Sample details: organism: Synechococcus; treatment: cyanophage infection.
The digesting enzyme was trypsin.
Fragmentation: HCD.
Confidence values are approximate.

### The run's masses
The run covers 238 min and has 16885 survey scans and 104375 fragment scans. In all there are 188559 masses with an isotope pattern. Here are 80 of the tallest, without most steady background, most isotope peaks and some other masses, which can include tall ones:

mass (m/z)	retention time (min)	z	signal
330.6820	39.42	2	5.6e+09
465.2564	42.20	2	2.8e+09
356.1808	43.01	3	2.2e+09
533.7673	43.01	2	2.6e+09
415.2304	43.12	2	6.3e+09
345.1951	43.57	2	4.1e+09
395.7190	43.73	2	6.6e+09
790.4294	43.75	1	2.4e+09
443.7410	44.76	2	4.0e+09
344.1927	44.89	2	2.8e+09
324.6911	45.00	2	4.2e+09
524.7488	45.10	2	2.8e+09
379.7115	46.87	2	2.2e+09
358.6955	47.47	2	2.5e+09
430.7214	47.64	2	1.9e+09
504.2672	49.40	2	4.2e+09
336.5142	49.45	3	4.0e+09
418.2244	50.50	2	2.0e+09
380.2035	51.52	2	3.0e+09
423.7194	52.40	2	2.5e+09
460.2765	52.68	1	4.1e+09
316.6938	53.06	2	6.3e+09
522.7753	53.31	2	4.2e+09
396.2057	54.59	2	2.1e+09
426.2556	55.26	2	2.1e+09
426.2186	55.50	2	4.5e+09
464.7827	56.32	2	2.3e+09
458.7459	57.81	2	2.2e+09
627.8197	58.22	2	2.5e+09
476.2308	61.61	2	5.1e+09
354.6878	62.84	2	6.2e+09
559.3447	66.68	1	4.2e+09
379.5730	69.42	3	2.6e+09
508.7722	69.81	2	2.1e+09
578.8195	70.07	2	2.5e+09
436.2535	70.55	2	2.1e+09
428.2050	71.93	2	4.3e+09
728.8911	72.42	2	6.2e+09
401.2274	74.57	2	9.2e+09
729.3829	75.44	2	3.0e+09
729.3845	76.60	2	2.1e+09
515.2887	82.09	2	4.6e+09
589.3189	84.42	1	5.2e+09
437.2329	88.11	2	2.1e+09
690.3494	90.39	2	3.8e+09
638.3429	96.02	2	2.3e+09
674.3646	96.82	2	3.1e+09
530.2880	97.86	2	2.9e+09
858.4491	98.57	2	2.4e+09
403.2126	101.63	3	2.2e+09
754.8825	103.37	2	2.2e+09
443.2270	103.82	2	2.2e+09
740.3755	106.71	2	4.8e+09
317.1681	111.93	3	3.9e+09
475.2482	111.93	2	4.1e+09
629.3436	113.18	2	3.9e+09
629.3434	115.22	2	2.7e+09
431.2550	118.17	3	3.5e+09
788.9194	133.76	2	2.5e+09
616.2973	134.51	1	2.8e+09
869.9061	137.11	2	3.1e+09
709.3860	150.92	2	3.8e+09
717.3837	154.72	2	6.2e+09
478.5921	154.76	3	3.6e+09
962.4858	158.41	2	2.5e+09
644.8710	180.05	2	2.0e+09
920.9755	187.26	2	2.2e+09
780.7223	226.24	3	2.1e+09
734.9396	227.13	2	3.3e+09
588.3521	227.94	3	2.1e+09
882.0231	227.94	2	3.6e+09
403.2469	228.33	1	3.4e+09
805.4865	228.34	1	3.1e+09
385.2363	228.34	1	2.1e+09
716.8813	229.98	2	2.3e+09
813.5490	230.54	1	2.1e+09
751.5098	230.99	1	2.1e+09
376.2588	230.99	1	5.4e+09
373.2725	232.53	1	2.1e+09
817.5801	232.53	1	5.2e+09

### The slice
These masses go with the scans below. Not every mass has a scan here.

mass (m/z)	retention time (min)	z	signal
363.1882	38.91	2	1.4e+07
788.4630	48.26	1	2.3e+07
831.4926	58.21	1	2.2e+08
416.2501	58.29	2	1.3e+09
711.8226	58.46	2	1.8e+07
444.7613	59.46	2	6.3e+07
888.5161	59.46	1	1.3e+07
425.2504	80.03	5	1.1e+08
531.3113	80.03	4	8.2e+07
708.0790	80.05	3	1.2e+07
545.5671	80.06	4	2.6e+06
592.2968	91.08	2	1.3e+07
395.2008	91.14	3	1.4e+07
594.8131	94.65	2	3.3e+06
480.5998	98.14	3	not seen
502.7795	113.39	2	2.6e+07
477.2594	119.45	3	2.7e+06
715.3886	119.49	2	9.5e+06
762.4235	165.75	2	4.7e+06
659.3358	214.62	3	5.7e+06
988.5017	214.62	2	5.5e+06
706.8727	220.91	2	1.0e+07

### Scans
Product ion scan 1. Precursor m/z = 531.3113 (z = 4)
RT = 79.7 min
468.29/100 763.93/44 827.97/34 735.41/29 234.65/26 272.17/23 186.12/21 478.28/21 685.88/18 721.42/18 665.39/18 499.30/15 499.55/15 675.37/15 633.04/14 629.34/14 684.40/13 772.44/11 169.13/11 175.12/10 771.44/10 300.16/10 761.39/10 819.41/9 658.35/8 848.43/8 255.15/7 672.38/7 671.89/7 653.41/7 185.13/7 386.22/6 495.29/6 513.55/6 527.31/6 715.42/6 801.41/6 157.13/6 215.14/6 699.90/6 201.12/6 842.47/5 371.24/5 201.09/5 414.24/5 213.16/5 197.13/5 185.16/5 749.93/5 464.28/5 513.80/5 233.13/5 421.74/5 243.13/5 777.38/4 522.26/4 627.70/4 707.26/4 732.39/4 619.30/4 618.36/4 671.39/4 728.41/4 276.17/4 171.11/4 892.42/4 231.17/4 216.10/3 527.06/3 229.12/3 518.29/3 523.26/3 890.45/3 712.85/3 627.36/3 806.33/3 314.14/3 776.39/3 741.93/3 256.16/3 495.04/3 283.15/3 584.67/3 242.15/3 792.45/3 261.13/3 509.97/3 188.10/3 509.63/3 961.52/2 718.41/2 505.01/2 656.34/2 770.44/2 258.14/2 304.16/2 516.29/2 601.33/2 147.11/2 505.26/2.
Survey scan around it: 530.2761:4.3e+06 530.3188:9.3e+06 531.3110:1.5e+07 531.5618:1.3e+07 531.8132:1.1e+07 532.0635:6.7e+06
Peak identities:
ion	m/z
y1 +R	175.12
y2 +P	272.17
y3 +V	371.24
y3(2+)	186.12
y4 +P	468.29
y4(2+)	234.65
y6 +GK	653.41
y17(3+)	633.04
y18(3+) +P	665.39
y18(4+)	499.30
y19(3+) +G	684.40
y19(4+)	513.55
b10(2+)	516.29
b12(2+) +PE	629.34
b13(2+) +L	685.88
b14(2+) +V	735.41
b15(2+) +G	763.93
b16(2+) +K	827.97
b17(3+) +P	584.67
y2-NH3	255.15
b8-NH3	761.39
precursor-NH3(4+)	527.06
int. PV-CO	169.13
int. LV-CO	185.16
int. PV	197.13
int. LV	213.16
int. EL-CO	215.14
int. EL	243.13
y18(4+) 13C	499.55
y19(4+) 13C	513.80
precursor-NH3(4+) 13C	527.31
Candidate peptides: {"AGPPTRPTPRPELVGKPVPR": "near certain"}

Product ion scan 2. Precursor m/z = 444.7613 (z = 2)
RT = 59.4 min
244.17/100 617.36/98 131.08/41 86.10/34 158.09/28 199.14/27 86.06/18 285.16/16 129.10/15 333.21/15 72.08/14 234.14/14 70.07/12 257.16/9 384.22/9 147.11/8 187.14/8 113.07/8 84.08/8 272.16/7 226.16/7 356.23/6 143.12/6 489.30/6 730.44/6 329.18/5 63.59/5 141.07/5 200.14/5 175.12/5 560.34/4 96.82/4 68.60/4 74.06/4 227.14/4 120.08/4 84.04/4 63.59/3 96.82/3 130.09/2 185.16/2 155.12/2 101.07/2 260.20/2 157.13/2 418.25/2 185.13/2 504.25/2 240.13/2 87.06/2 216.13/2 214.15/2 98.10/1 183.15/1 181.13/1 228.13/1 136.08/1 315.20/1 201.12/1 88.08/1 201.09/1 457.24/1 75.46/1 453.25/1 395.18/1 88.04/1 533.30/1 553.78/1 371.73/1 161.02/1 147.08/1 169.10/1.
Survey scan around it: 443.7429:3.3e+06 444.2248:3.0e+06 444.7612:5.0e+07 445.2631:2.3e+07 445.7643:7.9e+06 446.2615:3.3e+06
Peak identities:
ion	m/z
y1 +K	147.11
y2 +S	234.14
y3 +V	333.21
y5 +GV	489.30
y6 +A	560.34
y7 +G	617.36
y8 +I	730.44
b2 +(cam)-TI	272.16
b3 +G	329.18
b5 +AG	457.24
y1-H2O	129.10
y1-NH3	130.09
y2-H2O	216.13
y3-H2O	315.20
a1	131.08
a2	244.17
int. VV	199.14
int. AGV	228.13
int. GAGV	285.16
Imm-V	72.08
Imm-T	74.06
Imm-K-NH3	84.08
Imm-L/I	86.10
Candidate peptides: {"(cam)-TIGAGVVSK": "very likely"}

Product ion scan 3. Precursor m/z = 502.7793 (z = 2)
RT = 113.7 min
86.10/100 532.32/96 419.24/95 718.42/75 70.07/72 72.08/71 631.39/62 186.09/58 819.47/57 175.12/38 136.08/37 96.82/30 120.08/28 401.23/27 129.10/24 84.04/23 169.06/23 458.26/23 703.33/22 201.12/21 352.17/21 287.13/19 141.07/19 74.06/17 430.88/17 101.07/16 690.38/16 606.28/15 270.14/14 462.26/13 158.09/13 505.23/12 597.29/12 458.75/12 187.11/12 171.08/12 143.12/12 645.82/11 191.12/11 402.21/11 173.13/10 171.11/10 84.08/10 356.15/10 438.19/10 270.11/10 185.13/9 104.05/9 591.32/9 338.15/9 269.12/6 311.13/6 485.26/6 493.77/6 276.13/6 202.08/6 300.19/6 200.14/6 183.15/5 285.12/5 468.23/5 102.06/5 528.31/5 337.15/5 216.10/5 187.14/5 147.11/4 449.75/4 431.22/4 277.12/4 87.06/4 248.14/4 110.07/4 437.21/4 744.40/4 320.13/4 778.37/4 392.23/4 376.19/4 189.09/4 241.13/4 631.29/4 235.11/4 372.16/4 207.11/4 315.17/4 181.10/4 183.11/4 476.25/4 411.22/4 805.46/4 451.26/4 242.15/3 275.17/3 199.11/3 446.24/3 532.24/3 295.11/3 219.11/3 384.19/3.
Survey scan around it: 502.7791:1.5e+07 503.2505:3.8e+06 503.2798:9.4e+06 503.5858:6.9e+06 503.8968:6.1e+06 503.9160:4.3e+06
Peak identities:
ion	m/z
y1 +R	175.12
y3 +PF	419.24
y4 +L	532.32
y5 +V	631.39
y6 +S	718.42
y7 +T	819.47
b2 +AN	186.09
b3 +T	287.13
y3-NH3	402.21
y7-H2O(2+)	401.23
y8-H2O(2+)	458.26
y8-NH3(2+)	458.75
b2-NH3	169.06
b3-H2O	269.12
b3-NH3	270.11
b4-H2O	356.15
a2	158.09
precursor-H2O(2+)	493.77
int. TS-H2O	171.08
int. SV	187.11
int. TS	189.09
int. NT	216.10
int. SVL	300.19
Imm-P	70.07
Imm-V	72.08
Imm-T	74.06
Imm-L/I	86.10
Imm-N	87.06
Imm-F	120.08
Candidate peptides: {"ANTSVLPFR": "near certain"}

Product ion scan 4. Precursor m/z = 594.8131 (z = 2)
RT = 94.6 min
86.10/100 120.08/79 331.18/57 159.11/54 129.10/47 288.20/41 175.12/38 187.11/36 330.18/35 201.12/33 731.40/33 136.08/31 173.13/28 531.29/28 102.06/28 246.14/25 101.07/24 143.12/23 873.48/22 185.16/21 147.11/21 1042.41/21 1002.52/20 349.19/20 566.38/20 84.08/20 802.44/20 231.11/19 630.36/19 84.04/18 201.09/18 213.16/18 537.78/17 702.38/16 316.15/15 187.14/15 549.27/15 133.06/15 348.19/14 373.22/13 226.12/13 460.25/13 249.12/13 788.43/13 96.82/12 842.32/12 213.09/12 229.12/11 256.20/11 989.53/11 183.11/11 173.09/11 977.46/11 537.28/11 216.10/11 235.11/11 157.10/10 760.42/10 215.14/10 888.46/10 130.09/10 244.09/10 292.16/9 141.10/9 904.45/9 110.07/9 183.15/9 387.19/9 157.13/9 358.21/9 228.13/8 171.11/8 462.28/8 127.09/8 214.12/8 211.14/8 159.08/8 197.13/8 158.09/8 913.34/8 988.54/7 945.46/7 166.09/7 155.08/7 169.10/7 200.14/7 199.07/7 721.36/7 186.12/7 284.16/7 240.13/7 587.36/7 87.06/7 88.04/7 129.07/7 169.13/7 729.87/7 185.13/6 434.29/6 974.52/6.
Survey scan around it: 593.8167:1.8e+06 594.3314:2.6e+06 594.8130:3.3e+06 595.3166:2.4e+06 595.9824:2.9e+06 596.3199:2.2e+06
Peak identities:
ion	m/z
y1 +R	175.12
y2 +I	288.20
y4 +GD	460.25
y5 +A	531.29
y6 +V	630.36
y7 +T	731.40
y8 +A	802.44
y9 +A	873.48
y10 +E	1002.52
b2 +SV	187.11
b3 +E	316.15
b4 +A	387.19
y1-NH3	158.09
b2-H2O	169.10
a2	159.11
int. VAG	228.13
int. AGD	244.09
Imm-E-H2O	84.04
Imm-L/I	86.10
Imm-D	88.04
Imm-E	102.06
Candidate peptides: {"SVEAATVAGDIR": "near certain"}

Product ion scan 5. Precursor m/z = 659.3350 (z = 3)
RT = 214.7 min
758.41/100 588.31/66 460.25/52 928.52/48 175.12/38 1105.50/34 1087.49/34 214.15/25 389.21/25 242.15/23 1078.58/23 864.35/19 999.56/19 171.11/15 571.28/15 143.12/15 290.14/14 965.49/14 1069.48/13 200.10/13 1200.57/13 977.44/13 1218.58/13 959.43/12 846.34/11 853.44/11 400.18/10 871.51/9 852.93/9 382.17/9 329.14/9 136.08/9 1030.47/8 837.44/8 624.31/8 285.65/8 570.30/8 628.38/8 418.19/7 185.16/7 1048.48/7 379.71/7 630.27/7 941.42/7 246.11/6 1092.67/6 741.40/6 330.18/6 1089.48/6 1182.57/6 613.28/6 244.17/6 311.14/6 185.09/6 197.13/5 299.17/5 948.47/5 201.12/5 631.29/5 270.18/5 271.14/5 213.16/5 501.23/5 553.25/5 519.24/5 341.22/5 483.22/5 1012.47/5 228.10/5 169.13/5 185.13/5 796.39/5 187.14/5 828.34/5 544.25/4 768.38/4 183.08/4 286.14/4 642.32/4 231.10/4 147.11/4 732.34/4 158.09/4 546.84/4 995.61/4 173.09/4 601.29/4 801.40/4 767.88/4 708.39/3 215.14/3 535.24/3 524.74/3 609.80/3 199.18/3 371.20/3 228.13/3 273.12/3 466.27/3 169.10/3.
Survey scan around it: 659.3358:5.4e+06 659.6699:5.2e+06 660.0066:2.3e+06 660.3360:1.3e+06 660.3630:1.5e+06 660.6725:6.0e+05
Peak identities:
ion	m/z
y1 +R	175.12
y2 +D	290.14
y3 +V	389.21
y4 +A	460.25
y5 +Q	588.31
y6(2+) +A	330.18
y7 +V	758.41
y7(2+)	379.71
y9 +GL	928.52
y10 +A	999.56
b3 +SGT	246.11
b5 +TA	418.19
b6 +T	519.24
b9 +ETD	864.35
b10 +L	977.44
b11 +A	1048.48
b12 +G	1105.50
b13 +L	1218.58
y1-NH3	158.09
y2-NH3	273.12
y5-H2O	570.30
y5-NH3	571.28
y5-H2O(2+)	285.65
y5-NH3(2+)	286.14
y6-NH3	642.32
b3-H2O	228.10
b4-H2O	329.14
b5-H2O	400.18
b6-H2O	501.23
b7-H2O	630.27
b9-H2O	846.34
b10-H2O	959.43
b11-H2O	1030.47
b12-H2O	1087.49
b13-H2O	1200.57
int. GL-CO	143.12
int. GL	171.11
int. TA	173.09
int. LA	185.13
int. LV-CO	185.16
int. AQ	200.10
int. LV	213.16
int. TE	231.10
int. LAG	242.15
int. GLV	270.18
int. AQA	271.14
int. VAQ	299.17
int. AGLV	341.22
Candidate peptides: {"SGTTATETDLAGLVAQAVDR": "near certain"}

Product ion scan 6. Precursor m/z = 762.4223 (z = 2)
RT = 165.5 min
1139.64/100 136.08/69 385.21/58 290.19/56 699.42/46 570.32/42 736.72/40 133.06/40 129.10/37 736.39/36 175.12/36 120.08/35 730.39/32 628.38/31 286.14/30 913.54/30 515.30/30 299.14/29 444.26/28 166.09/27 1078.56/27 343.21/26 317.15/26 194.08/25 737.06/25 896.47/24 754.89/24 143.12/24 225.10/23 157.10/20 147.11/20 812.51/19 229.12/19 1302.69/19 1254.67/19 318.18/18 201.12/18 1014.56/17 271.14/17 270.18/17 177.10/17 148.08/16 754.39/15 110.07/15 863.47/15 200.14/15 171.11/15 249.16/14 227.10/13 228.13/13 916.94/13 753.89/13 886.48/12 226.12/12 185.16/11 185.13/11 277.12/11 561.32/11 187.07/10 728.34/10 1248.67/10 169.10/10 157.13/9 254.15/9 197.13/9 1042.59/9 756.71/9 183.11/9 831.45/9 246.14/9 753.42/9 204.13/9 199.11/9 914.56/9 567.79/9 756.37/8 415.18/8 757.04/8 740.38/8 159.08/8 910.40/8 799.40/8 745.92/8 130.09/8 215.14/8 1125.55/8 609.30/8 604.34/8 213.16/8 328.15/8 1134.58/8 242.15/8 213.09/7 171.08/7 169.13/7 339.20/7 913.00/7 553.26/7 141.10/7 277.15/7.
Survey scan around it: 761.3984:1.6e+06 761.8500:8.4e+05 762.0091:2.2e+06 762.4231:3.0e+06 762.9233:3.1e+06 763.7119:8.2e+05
Peak identities:
ion	m/z
y1 +R	175.12
y3 +PA	343.21
y4 +T	444.26
y5 +A	515.30
y6 +L	628.38
y7 +A	699.42
y8 +L	812.51
y9 +T	913.54
y10 +E	1042.59
y11 +P	1139.64
y11(2+)	570.32
y12 +D	1254.67
b2 +VG	157.10
b3 +L	270.18
b4 +D	385.21
b9	896.47
y11-H2O(2+)	561.32
a2	129.10
precursor-H2O(2+)	753.42
int. GLD	286.14
int. PET	328.15
Candidate peptides: {"VGLDPETLALATPAR": "near certain"}

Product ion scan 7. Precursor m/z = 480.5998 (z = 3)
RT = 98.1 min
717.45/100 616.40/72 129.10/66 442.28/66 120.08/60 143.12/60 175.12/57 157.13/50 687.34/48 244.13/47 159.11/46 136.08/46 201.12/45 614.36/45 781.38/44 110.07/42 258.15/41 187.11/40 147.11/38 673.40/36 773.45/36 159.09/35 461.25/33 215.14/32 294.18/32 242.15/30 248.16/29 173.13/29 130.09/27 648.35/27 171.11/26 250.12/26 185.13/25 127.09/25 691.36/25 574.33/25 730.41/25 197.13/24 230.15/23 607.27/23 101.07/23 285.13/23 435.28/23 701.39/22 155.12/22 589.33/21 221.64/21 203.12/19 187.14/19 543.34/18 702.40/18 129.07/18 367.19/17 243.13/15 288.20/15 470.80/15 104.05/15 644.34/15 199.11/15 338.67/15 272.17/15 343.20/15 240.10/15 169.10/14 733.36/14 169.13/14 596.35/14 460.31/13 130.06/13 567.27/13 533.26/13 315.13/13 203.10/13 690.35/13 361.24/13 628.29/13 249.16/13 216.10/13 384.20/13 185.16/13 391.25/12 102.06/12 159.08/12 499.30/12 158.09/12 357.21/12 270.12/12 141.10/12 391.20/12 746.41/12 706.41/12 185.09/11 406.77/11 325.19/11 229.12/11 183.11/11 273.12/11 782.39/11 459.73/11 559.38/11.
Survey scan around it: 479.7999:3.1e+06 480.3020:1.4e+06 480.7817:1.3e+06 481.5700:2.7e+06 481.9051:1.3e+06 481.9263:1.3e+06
Peak identities:
ion	m/z
y1 +R	175.12
y4 +PVA	442.28
y4(2+)	221.64
y5(2+) +T	272.17
y6 +A	614.36
y7(2+) +V	357.21
b2 +AI	185.13
b6	628.29
y1-NH3	158.09
y6-H2O	596.35
a2	157.13
Imm-Q	101.07
Imm-E	102.06
Candidate peptides: {"AIEQADVVATPVAR": "very likely"}

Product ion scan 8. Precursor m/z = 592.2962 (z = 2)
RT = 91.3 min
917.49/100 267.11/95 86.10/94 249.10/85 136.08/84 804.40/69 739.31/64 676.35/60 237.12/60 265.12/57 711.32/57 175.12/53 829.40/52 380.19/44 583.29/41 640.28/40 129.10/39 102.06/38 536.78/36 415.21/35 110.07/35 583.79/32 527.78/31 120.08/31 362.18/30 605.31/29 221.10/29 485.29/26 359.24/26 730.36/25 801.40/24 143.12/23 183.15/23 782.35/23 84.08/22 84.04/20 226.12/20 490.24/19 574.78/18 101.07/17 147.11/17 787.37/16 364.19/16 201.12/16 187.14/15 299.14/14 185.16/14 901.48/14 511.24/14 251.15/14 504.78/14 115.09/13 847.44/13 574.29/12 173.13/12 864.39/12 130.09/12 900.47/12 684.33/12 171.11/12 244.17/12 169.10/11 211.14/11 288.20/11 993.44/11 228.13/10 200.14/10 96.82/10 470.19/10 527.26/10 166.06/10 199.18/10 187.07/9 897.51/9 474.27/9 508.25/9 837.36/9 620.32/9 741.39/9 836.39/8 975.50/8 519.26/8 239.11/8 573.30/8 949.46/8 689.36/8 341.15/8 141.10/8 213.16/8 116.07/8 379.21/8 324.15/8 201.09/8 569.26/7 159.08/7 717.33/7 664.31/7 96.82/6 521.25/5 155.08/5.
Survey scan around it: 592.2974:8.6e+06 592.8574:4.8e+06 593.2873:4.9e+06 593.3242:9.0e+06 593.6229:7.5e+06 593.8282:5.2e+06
Peak identities:
ion	m/z
y1 +R	175.12
y2 +L	288.20
y3 +A	359.24
y4 +D	474.27
y5 +M	605.31
y6 +A	676.35
y7 +Q	804.40
y8 +L	917.49
y9(2+) +H	527.78
b2 +EH	267.11
b3 +L	380.19
b4 +Q	508.25
y7-NH3	787.37
b2-H2O	249.10
b3-H2O	362.18
b4-H2O	490.24
a1	102.06
a2	239.11
precursor-H2O(2+)	583.29
precursor-NH3(2+)	583.79
int. DA-CO	159.08
int. DA	187.07
int. HL	251.15
int. HLQ	379.21
Imm-E-H2O	84.04
Imm-L/I	86.10
Imm-Q	101.07
Imm-H	110.07
Candidate peptides: {"EHLQAMDALR": "near certain"}

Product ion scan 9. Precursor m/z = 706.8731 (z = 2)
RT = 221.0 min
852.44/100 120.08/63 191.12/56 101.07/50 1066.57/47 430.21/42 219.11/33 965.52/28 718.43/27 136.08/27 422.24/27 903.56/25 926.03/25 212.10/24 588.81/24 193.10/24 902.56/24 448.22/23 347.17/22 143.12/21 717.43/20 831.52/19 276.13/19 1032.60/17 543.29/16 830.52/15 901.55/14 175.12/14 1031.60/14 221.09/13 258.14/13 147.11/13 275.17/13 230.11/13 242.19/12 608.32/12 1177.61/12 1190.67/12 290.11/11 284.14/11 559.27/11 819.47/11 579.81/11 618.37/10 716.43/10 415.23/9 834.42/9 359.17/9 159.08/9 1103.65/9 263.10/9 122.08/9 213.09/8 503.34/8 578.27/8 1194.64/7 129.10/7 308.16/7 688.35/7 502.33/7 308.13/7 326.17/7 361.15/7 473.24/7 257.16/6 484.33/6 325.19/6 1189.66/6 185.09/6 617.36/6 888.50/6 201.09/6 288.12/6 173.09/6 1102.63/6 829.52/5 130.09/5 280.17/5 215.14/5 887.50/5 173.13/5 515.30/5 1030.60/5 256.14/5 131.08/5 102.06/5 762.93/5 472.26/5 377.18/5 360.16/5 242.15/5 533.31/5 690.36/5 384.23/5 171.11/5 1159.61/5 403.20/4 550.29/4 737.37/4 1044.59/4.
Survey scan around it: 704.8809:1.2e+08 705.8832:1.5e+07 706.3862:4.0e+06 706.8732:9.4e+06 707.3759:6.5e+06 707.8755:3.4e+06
Peak identities:
ion	m/z
y1 +K	147.11
y2 +Q	275.17
y3 +F	422.24
y4 +W	608.32
y6 +FP	852.44
y7 +I	965.52
y8 +T	1066.57
y9 +Q	1194.64
b2 +AF	219.11
b3 +Q	347.17
b4 +T	448.22
y1-H2O	129.10
y1-NH3	130.09
y2-H2O	257.16
y2-NH3	258.14
y5-NH3	688.35
y9-NH3	1177.61
y9-H2O(2+)	588.81
b4-H2O	430.21
b5-H2O	543.29
b6-H2O	690.36
a2	191.12
int. QT-H2O	212.10
int. TI	215.14
int. QT	230.11
int. PW-CO	256.14
int. FQ	276.13
int. PW	284.14
int. FQT-H2O	359.17
int. FQT	377.18
int. PWFQ	559.27
int. FPWF	578.27
Imm-Q	101.07
Imm-F	120.08
Candidate peptides: {"AFQTIFPWFQK": "near certain"}

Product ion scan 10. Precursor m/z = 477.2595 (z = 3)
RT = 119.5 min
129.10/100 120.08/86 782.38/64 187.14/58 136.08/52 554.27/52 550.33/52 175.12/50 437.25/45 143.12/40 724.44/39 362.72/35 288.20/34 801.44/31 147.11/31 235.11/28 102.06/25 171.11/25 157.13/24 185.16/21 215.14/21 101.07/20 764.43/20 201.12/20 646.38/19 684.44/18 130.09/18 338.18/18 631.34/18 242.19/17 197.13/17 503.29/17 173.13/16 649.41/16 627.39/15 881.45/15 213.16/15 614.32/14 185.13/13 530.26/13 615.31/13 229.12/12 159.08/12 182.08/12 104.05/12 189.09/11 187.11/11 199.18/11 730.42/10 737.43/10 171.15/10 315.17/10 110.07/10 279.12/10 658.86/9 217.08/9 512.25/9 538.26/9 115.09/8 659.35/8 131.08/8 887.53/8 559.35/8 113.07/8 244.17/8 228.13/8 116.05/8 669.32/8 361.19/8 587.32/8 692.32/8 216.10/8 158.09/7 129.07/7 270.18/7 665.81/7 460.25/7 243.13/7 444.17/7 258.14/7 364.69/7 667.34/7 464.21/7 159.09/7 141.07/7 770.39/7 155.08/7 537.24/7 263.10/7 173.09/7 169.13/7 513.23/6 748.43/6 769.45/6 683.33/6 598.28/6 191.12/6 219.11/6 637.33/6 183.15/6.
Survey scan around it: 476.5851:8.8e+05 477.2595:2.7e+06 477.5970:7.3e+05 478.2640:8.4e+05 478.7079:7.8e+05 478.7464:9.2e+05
Peak identities:
ion	m/z
y1 +K	147.11
y4 +LQD	503.29
y5 +Q	631.34
y6 +V	730.42
y7 +A	801.44
b3 +NSL	315.17
b5 +NT	530.26
y1-H2O	129.10
y1-NH3	130.09
y5-NH3	614.32
b5-H2O	512.25
b5-NH3	513.23
b7-NH3	683.33
Imm-Q	101.07
Candidate peptides: {"NSLNTVAVQLQDK": "very likely"}

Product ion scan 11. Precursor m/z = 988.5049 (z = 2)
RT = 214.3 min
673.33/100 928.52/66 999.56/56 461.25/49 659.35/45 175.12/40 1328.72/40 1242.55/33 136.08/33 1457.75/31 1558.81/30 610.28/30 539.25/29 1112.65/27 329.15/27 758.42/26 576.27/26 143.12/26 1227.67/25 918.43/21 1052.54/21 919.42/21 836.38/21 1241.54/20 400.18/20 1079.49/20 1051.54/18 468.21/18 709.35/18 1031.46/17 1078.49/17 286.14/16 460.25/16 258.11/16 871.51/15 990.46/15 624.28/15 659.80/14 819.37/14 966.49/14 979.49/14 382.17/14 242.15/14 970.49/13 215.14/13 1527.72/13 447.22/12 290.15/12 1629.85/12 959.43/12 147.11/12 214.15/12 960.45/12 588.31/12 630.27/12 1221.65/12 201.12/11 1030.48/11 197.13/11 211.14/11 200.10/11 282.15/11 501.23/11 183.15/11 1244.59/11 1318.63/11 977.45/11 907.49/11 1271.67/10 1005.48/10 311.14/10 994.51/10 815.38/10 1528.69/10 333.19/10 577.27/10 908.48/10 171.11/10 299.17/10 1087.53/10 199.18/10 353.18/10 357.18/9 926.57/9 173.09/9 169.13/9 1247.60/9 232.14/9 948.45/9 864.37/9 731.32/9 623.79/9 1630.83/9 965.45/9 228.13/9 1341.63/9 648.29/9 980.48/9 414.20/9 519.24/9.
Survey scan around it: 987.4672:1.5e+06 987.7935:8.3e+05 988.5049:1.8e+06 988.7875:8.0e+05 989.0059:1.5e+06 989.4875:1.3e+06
The same neutral mass as scan 5, at another charge and at about the same time. The peaks in common include scan 5's b10, y1, y2, y4, y5, y7, y9 and y10.
Peak identities:
ion	m/z
y1 +R	175.12
y2 +D	290.15
y4 +AV	460.25
y5 +Q	588.31
y6 +A	659.35
y7 +V	758.42
y8 +L	871.51
y9 +G	928.52
y10 +A	999.56
y11 +L	1112.65
y12 +D	1227.67
y13 +T	1328.72
y14 +E	1457.75
y15 +T	1558.81
y16 +A	1629.85
b6	519.24
b7 +E	648.29
b9 +TD	864.37
b10 +L	977.45
b4-H2O	329.15
b5-H2O	400.18
b6-H2O	501.23
b7-H2O	630.27
b8-H2O	731.32
b10-H2O	959.43
b11-H2O	1030.48
precursor-H2O(2+)	979.49
int. LAG	242.15
int. AVD	286.14
int. VAQ	299.17
int. DLAG	357.18
int. QAVD	414.20
Candidate peptides: {"SGTTATETDLAGLVAQAVDR": "very likely"}

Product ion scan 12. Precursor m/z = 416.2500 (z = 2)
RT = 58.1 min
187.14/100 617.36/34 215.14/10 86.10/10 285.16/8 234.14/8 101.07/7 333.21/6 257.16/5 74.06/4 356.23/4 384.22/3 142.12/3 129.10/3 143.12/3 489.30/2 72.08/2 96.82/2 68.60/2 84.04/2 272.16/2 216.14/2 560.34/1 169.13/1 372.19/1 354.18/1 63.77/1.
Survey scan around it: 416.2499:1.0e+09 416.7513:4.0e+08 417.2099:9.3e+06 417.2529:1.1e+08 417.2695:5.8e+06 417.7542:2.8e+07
Compared with scan 2, the neutral mass is about 57.02 Da lighter. The peaks in common include that scan's y2, y3, y5, y6 and y7. Shifted by that mass: scan 2's b2 to 215.14, b3 to 272.16.
Peak identities:
ion	m/z
y2 +SK	234.14
y3 +V	333.21
y5 +GV	489.30
y6 +A	560.34
y7 +G	617.36
b2 +TI	215.14
b3 +G	272.16
y1-H2O	129.10
y2-H2O	216.14
a1	74.06
a2	187.14
int. GAGV	285.16
Imm-V	72.08
Imm-L/I	86.10
Candidate peptides: {"TIGAGVVSK": "near certain"}

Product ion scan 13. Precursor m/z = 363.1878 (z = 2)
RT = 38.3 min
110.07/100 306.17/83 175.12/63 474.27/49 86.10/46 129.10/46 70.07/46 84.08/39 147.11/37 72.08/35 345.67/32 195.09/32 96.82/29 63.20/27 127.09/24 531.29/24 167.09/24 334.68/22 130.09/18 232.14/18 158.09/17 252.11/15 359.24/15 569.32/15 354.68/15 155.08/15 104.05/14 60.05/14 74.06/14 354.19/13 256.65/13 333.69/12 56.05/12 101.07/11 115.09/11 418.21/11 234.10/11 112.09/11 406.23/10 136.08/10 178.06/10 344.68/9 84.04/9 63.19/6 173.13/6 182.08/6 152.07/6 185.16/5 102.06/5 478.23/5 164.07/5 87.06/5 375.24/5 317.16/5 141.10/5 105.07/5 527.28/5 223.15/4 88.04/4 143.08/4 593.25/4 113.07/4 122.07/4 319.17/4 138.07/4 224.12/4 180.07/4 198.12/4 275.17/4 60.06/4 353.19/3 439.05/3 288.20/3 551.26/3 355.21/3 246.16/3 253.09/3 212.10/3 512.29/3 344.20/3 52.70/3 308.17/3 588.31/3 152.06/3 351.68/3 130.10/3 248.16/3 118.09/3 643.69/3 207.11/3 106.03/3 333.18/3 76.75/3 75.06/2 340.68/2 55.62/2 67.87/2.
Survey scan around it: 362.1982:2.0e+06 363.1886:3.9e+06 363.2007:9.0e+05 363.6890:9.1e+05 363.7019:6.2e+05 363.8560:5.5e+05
Peak identities:
ion	m/z
y1 +R	175.12
y2 +L	288.20
y3 +A	359.24
y4 +D	474.27
y5(2+) +H	306.17
y6(2+) +G	334.68
b3 +GGH	252.11
y1-NH3	158.09
b3-H2O	234.10
a2	87.06
a3	224.12
precursor-H2O(2+)	354.19
Imm-L/I	86.10
Imm-D	88.04
Imm-H	110.07
Imm-R-NH3	112.09
Candidate peptides: {"GGHDALR": "very likely", "GHLADGR": "long shot"}

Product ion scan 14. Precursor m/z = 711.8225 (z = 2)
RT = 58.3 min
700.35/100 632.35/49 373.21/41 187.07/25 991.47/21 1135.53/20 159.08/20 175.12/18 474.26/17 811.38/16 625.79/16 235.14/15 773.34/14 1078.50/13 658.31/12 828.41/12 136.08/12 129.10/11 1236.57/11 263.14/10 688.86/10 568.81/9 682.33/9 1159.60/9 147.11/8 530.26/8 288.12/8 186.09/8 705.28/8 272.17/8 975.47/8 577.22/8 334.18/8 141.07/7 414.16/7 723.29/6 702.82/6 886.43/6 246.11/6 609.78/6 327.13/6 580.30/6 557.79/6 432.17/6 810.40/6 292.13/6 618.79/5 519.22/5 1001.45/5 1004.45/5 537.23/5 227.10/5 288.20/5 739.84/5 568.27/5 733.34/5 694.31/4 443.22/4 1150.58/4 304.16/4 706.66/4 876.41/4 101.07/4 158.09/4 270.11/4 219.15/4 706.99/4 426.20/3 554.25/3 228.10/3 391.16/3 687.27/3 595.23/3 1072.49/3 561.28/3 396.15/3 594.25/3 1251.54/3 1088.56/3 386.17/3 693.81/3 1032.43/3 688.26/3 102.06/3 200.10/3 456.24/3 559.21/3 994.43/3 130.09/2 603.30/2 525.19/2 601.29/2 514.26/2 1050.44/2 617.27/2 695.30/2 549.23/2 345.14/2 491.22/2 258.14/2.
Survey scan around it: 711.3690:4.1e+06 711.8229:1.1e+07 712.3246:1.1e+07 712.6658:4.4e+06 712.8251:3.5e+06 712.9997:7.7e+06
Peak identities:
ion	m/z
y1 +K	147.11
y3 +PE	373.21
y4 +T	474.26
y5 +E	603.30
y6 +P	700.35
y7 +Q	828.41
y8 +Y	991.47
y9 +S	1078.50
y10 +G	1135.53
y11 +T	1236.57
y11(2+)	618.79
b2 +GE	187.07
b3 +T	288.12
b4 +G	345.14
b5 +S	432.17
b6 +Y	595.23
b7 +Q	723.29
b10 +PET	1050.44
y1-H2O	129.10
y1-NH3	130.09
y2-H2O	258.14
y4-H2O	456.24
y6-H2O	682.33
y7-H2O	810.40
y7-NH3	811.38
y11-H2O(2+)	609.78
b3-H2O	270.11
b4-H2O	327.13
b5-H2O	414.16
b6-H2O	577.22
b10-H2O	1032.43
a2	159.08
a7	695.30
precursor-H2O(2+)	702.82
int. PE	227.10
int. TGS-H2O	228.10
int. TGS	246.11
int. YQ	292.13
int. PETPE	554.25
Imm-Q	101.07
Imm-E	102.06
Imm-Y	136.08
Candidate peptides: {"GETGSYQPETPEK": "near certain"}

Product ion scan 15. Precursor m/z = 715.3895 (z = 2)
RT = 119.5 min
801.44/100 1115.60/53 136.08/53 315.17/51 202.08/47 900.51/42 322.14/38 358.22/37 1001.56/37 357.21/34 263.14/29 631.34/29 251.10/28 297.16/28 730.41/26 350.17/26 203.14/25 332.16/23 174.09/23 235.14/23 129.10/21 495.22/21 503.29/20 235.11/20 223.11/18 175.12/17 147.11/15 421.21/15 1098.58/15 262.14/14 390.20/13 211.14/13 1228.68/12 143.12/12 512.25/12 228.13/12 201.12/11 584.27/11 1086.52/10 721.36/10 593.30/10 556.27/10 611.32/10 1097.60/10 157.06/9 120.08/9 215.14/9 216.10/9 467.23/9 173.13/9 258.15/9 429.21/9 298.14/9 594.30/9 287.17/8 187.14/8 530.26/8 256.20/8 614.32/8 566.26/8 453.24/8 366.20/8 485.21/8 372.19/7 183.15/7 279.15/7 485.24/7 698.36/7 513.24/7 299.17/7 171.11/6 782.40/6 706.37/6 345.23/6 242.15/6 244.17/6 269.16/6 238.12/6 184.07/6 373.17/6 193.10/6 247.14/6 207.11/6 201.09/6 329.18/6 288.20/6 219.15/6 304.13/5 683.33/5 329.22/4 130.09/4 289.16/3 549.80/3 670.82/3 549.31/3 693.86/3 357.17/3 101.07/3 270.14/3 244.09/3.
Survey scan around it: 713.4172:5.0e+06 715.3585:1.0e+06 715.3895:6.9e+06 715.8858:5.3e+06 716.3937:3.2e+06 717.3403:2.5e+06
Same neutral mass as scan 10, at another charge and at about the same time. Recurring here: that scan's b3, b5, y1, y4, y5, y6 and y7.
Peak identities:
ion	m/z
y1 +K	147.11
y2 +D	262.14
y3 +Q	390.20
y4 +L	503.29
y5 +Q	631.34
y6 +V	730.41
y7 +A	801.44
y8 +V	900.51
y9 +T	1001.56
y10 +N	1115.60
y11 +L	1228.68
b2 +NS	202.08
b3 +L	315.17
b4 +N	429.21
b5 +T	530.26
y1-H2O	129.10
y1-NH3	130.09
y3-H2O	372.19
y3-NH3	373.17
y5-NH3	614.32
y10-H2O	1097.60
y10-NH3	1098.58
y10-H2O(2+)	549.31
y10-NH3(2+)	549.80
b2-H2O	184.07
b3-H2O	297.16
b3-NH3	298.14
b5-H2O	512.25
b5-NH3	513.24
b6-H2O	611.32
b7-NH3	683.33
b8-NH3	782.40
a2	174.09
a3	287.17
int. VA-CO	143.12
int. VA	171.11
int. SL-CO	173.13
int. SL	201.12
int. NT	216.10
int. LN	228.13
int. QL	242.15
int. QD	244.09
int. AVQ	299.17
int. LNT	329.18
Imm-Q	101.07
Candidate peptides: {"NSLNTVAVQLQDK": "very likely"}

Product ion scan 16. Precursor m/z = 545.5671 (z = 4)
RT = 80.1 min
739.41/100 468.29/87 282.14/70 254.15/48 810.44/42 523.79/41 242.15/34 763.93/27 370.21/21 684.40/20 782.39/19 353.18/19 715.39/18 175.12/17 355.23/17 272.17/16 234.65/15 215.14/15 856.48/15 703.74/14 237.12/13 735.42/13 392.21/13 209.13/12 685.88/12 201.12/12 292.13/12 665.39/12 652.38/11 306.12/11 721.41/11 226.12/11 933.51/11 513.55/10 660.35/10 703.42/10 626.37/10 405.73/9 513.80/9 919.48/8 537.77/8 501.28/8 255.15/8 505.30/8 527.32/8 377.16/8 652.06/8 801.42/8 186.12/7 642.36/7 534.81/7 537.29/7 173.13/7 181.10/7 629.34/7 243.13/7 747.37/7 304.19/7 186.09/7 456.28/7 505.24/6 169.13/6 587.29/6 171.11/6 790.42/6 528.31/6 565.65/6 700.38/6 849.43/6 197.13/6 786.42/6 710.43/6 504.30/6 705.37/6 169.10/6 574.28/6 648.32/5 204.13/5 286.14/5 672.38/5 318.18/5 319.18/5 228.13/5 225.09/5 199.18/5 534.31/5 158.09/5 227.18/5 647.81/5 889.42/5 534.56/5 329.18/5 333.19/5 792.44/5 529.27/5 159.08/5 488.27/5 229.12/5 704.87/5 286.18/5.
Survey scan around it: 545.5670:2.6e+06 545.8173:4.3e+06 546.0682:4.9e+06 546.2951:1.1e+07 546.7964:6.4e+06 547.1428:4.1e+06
Compared with scan 1, this peptide measures about 57.02 Da heavier. Recurring here: scan 1's b13(2+), b14(2+), b15(2+), y1, y2, y3(2+), y4 and y4(2+). Shifted by that mass, divided by the ion's charge: scan 1's b16(2+) to 856.48, y6 to 710.43, y17(3+) to 652.06, y18(3+) to 684.40, y18(4+) to 513.55.
Peak identities:
ion	m/z
y1 +R	175.12
y2 +P	272.17
y3(2+) +V	186.12
y4 +P	468.29
y4(2+)	234.65
y6 +GK(cam)	710.43
y17(3+)	652.06
y18(3+) +P	684.40
y18(4+)	513.55
b3 +AGP	226.12
b12(2+)	629.34
b13(2+) +L	685.88
b14(2+) +V	735.42
b15(2+) +G	763.93
b16(2+) +K(cam)	856.48
y1-NH3	158.09
y2-NH3	255.15
b7-NH3	660.35
int. GPPT	353.18
y18(4+) 13C	513.80
y17(3+) 13C	652.38
Candidate peptides: {"AGPPTRPTPRPELVGK(cam)PVPR": "likely"}

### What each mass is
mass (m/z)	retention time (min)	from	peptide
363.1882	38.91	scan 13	GGHDALR
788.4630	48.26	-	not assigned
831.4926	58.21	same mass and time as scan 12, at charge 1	TIGAGVVSK
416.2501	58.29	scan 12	TIGAGVVSK
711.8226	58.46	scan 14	GETGSYQPETPEK
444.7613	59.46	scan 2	(cam)-TIGAGVVSK
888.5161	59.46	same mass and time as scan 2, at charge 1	(cam)-TIGAGVVSK
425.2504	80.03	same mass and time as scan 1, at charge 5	AGPPTRPTPRPELVGKPVPR
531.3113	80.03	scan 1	AGPPTRPTPRPELVGKPVPR
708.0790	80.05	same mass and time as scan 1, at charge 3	AGPPTRPTPRPELVGKPVPR
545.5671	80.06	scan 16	AGPPTRPTPRPELVGK(cam)PVPR (uncertain)
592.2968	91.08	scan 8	EHLQAMDALR
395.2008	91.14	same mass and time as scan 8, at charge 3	EHLQAMDALR
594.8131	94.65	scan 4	SVEAATVAGDIR
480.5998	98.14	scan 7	AIEQADVVATPVAR
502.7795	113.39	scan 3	ANTSVLPFR
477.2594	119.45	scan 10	NSLNTVAVQLQDK
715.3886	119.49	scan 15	NSLNTVAVQLQDK
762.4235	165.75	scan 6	VGLDPETLALATPAR
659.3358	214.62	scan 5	SGTTATETDLAGLVAQAVDR
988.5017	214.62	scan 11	SGTTATETDLAGLVAQAVDR
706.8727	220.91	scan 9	AFQTIFPWFQK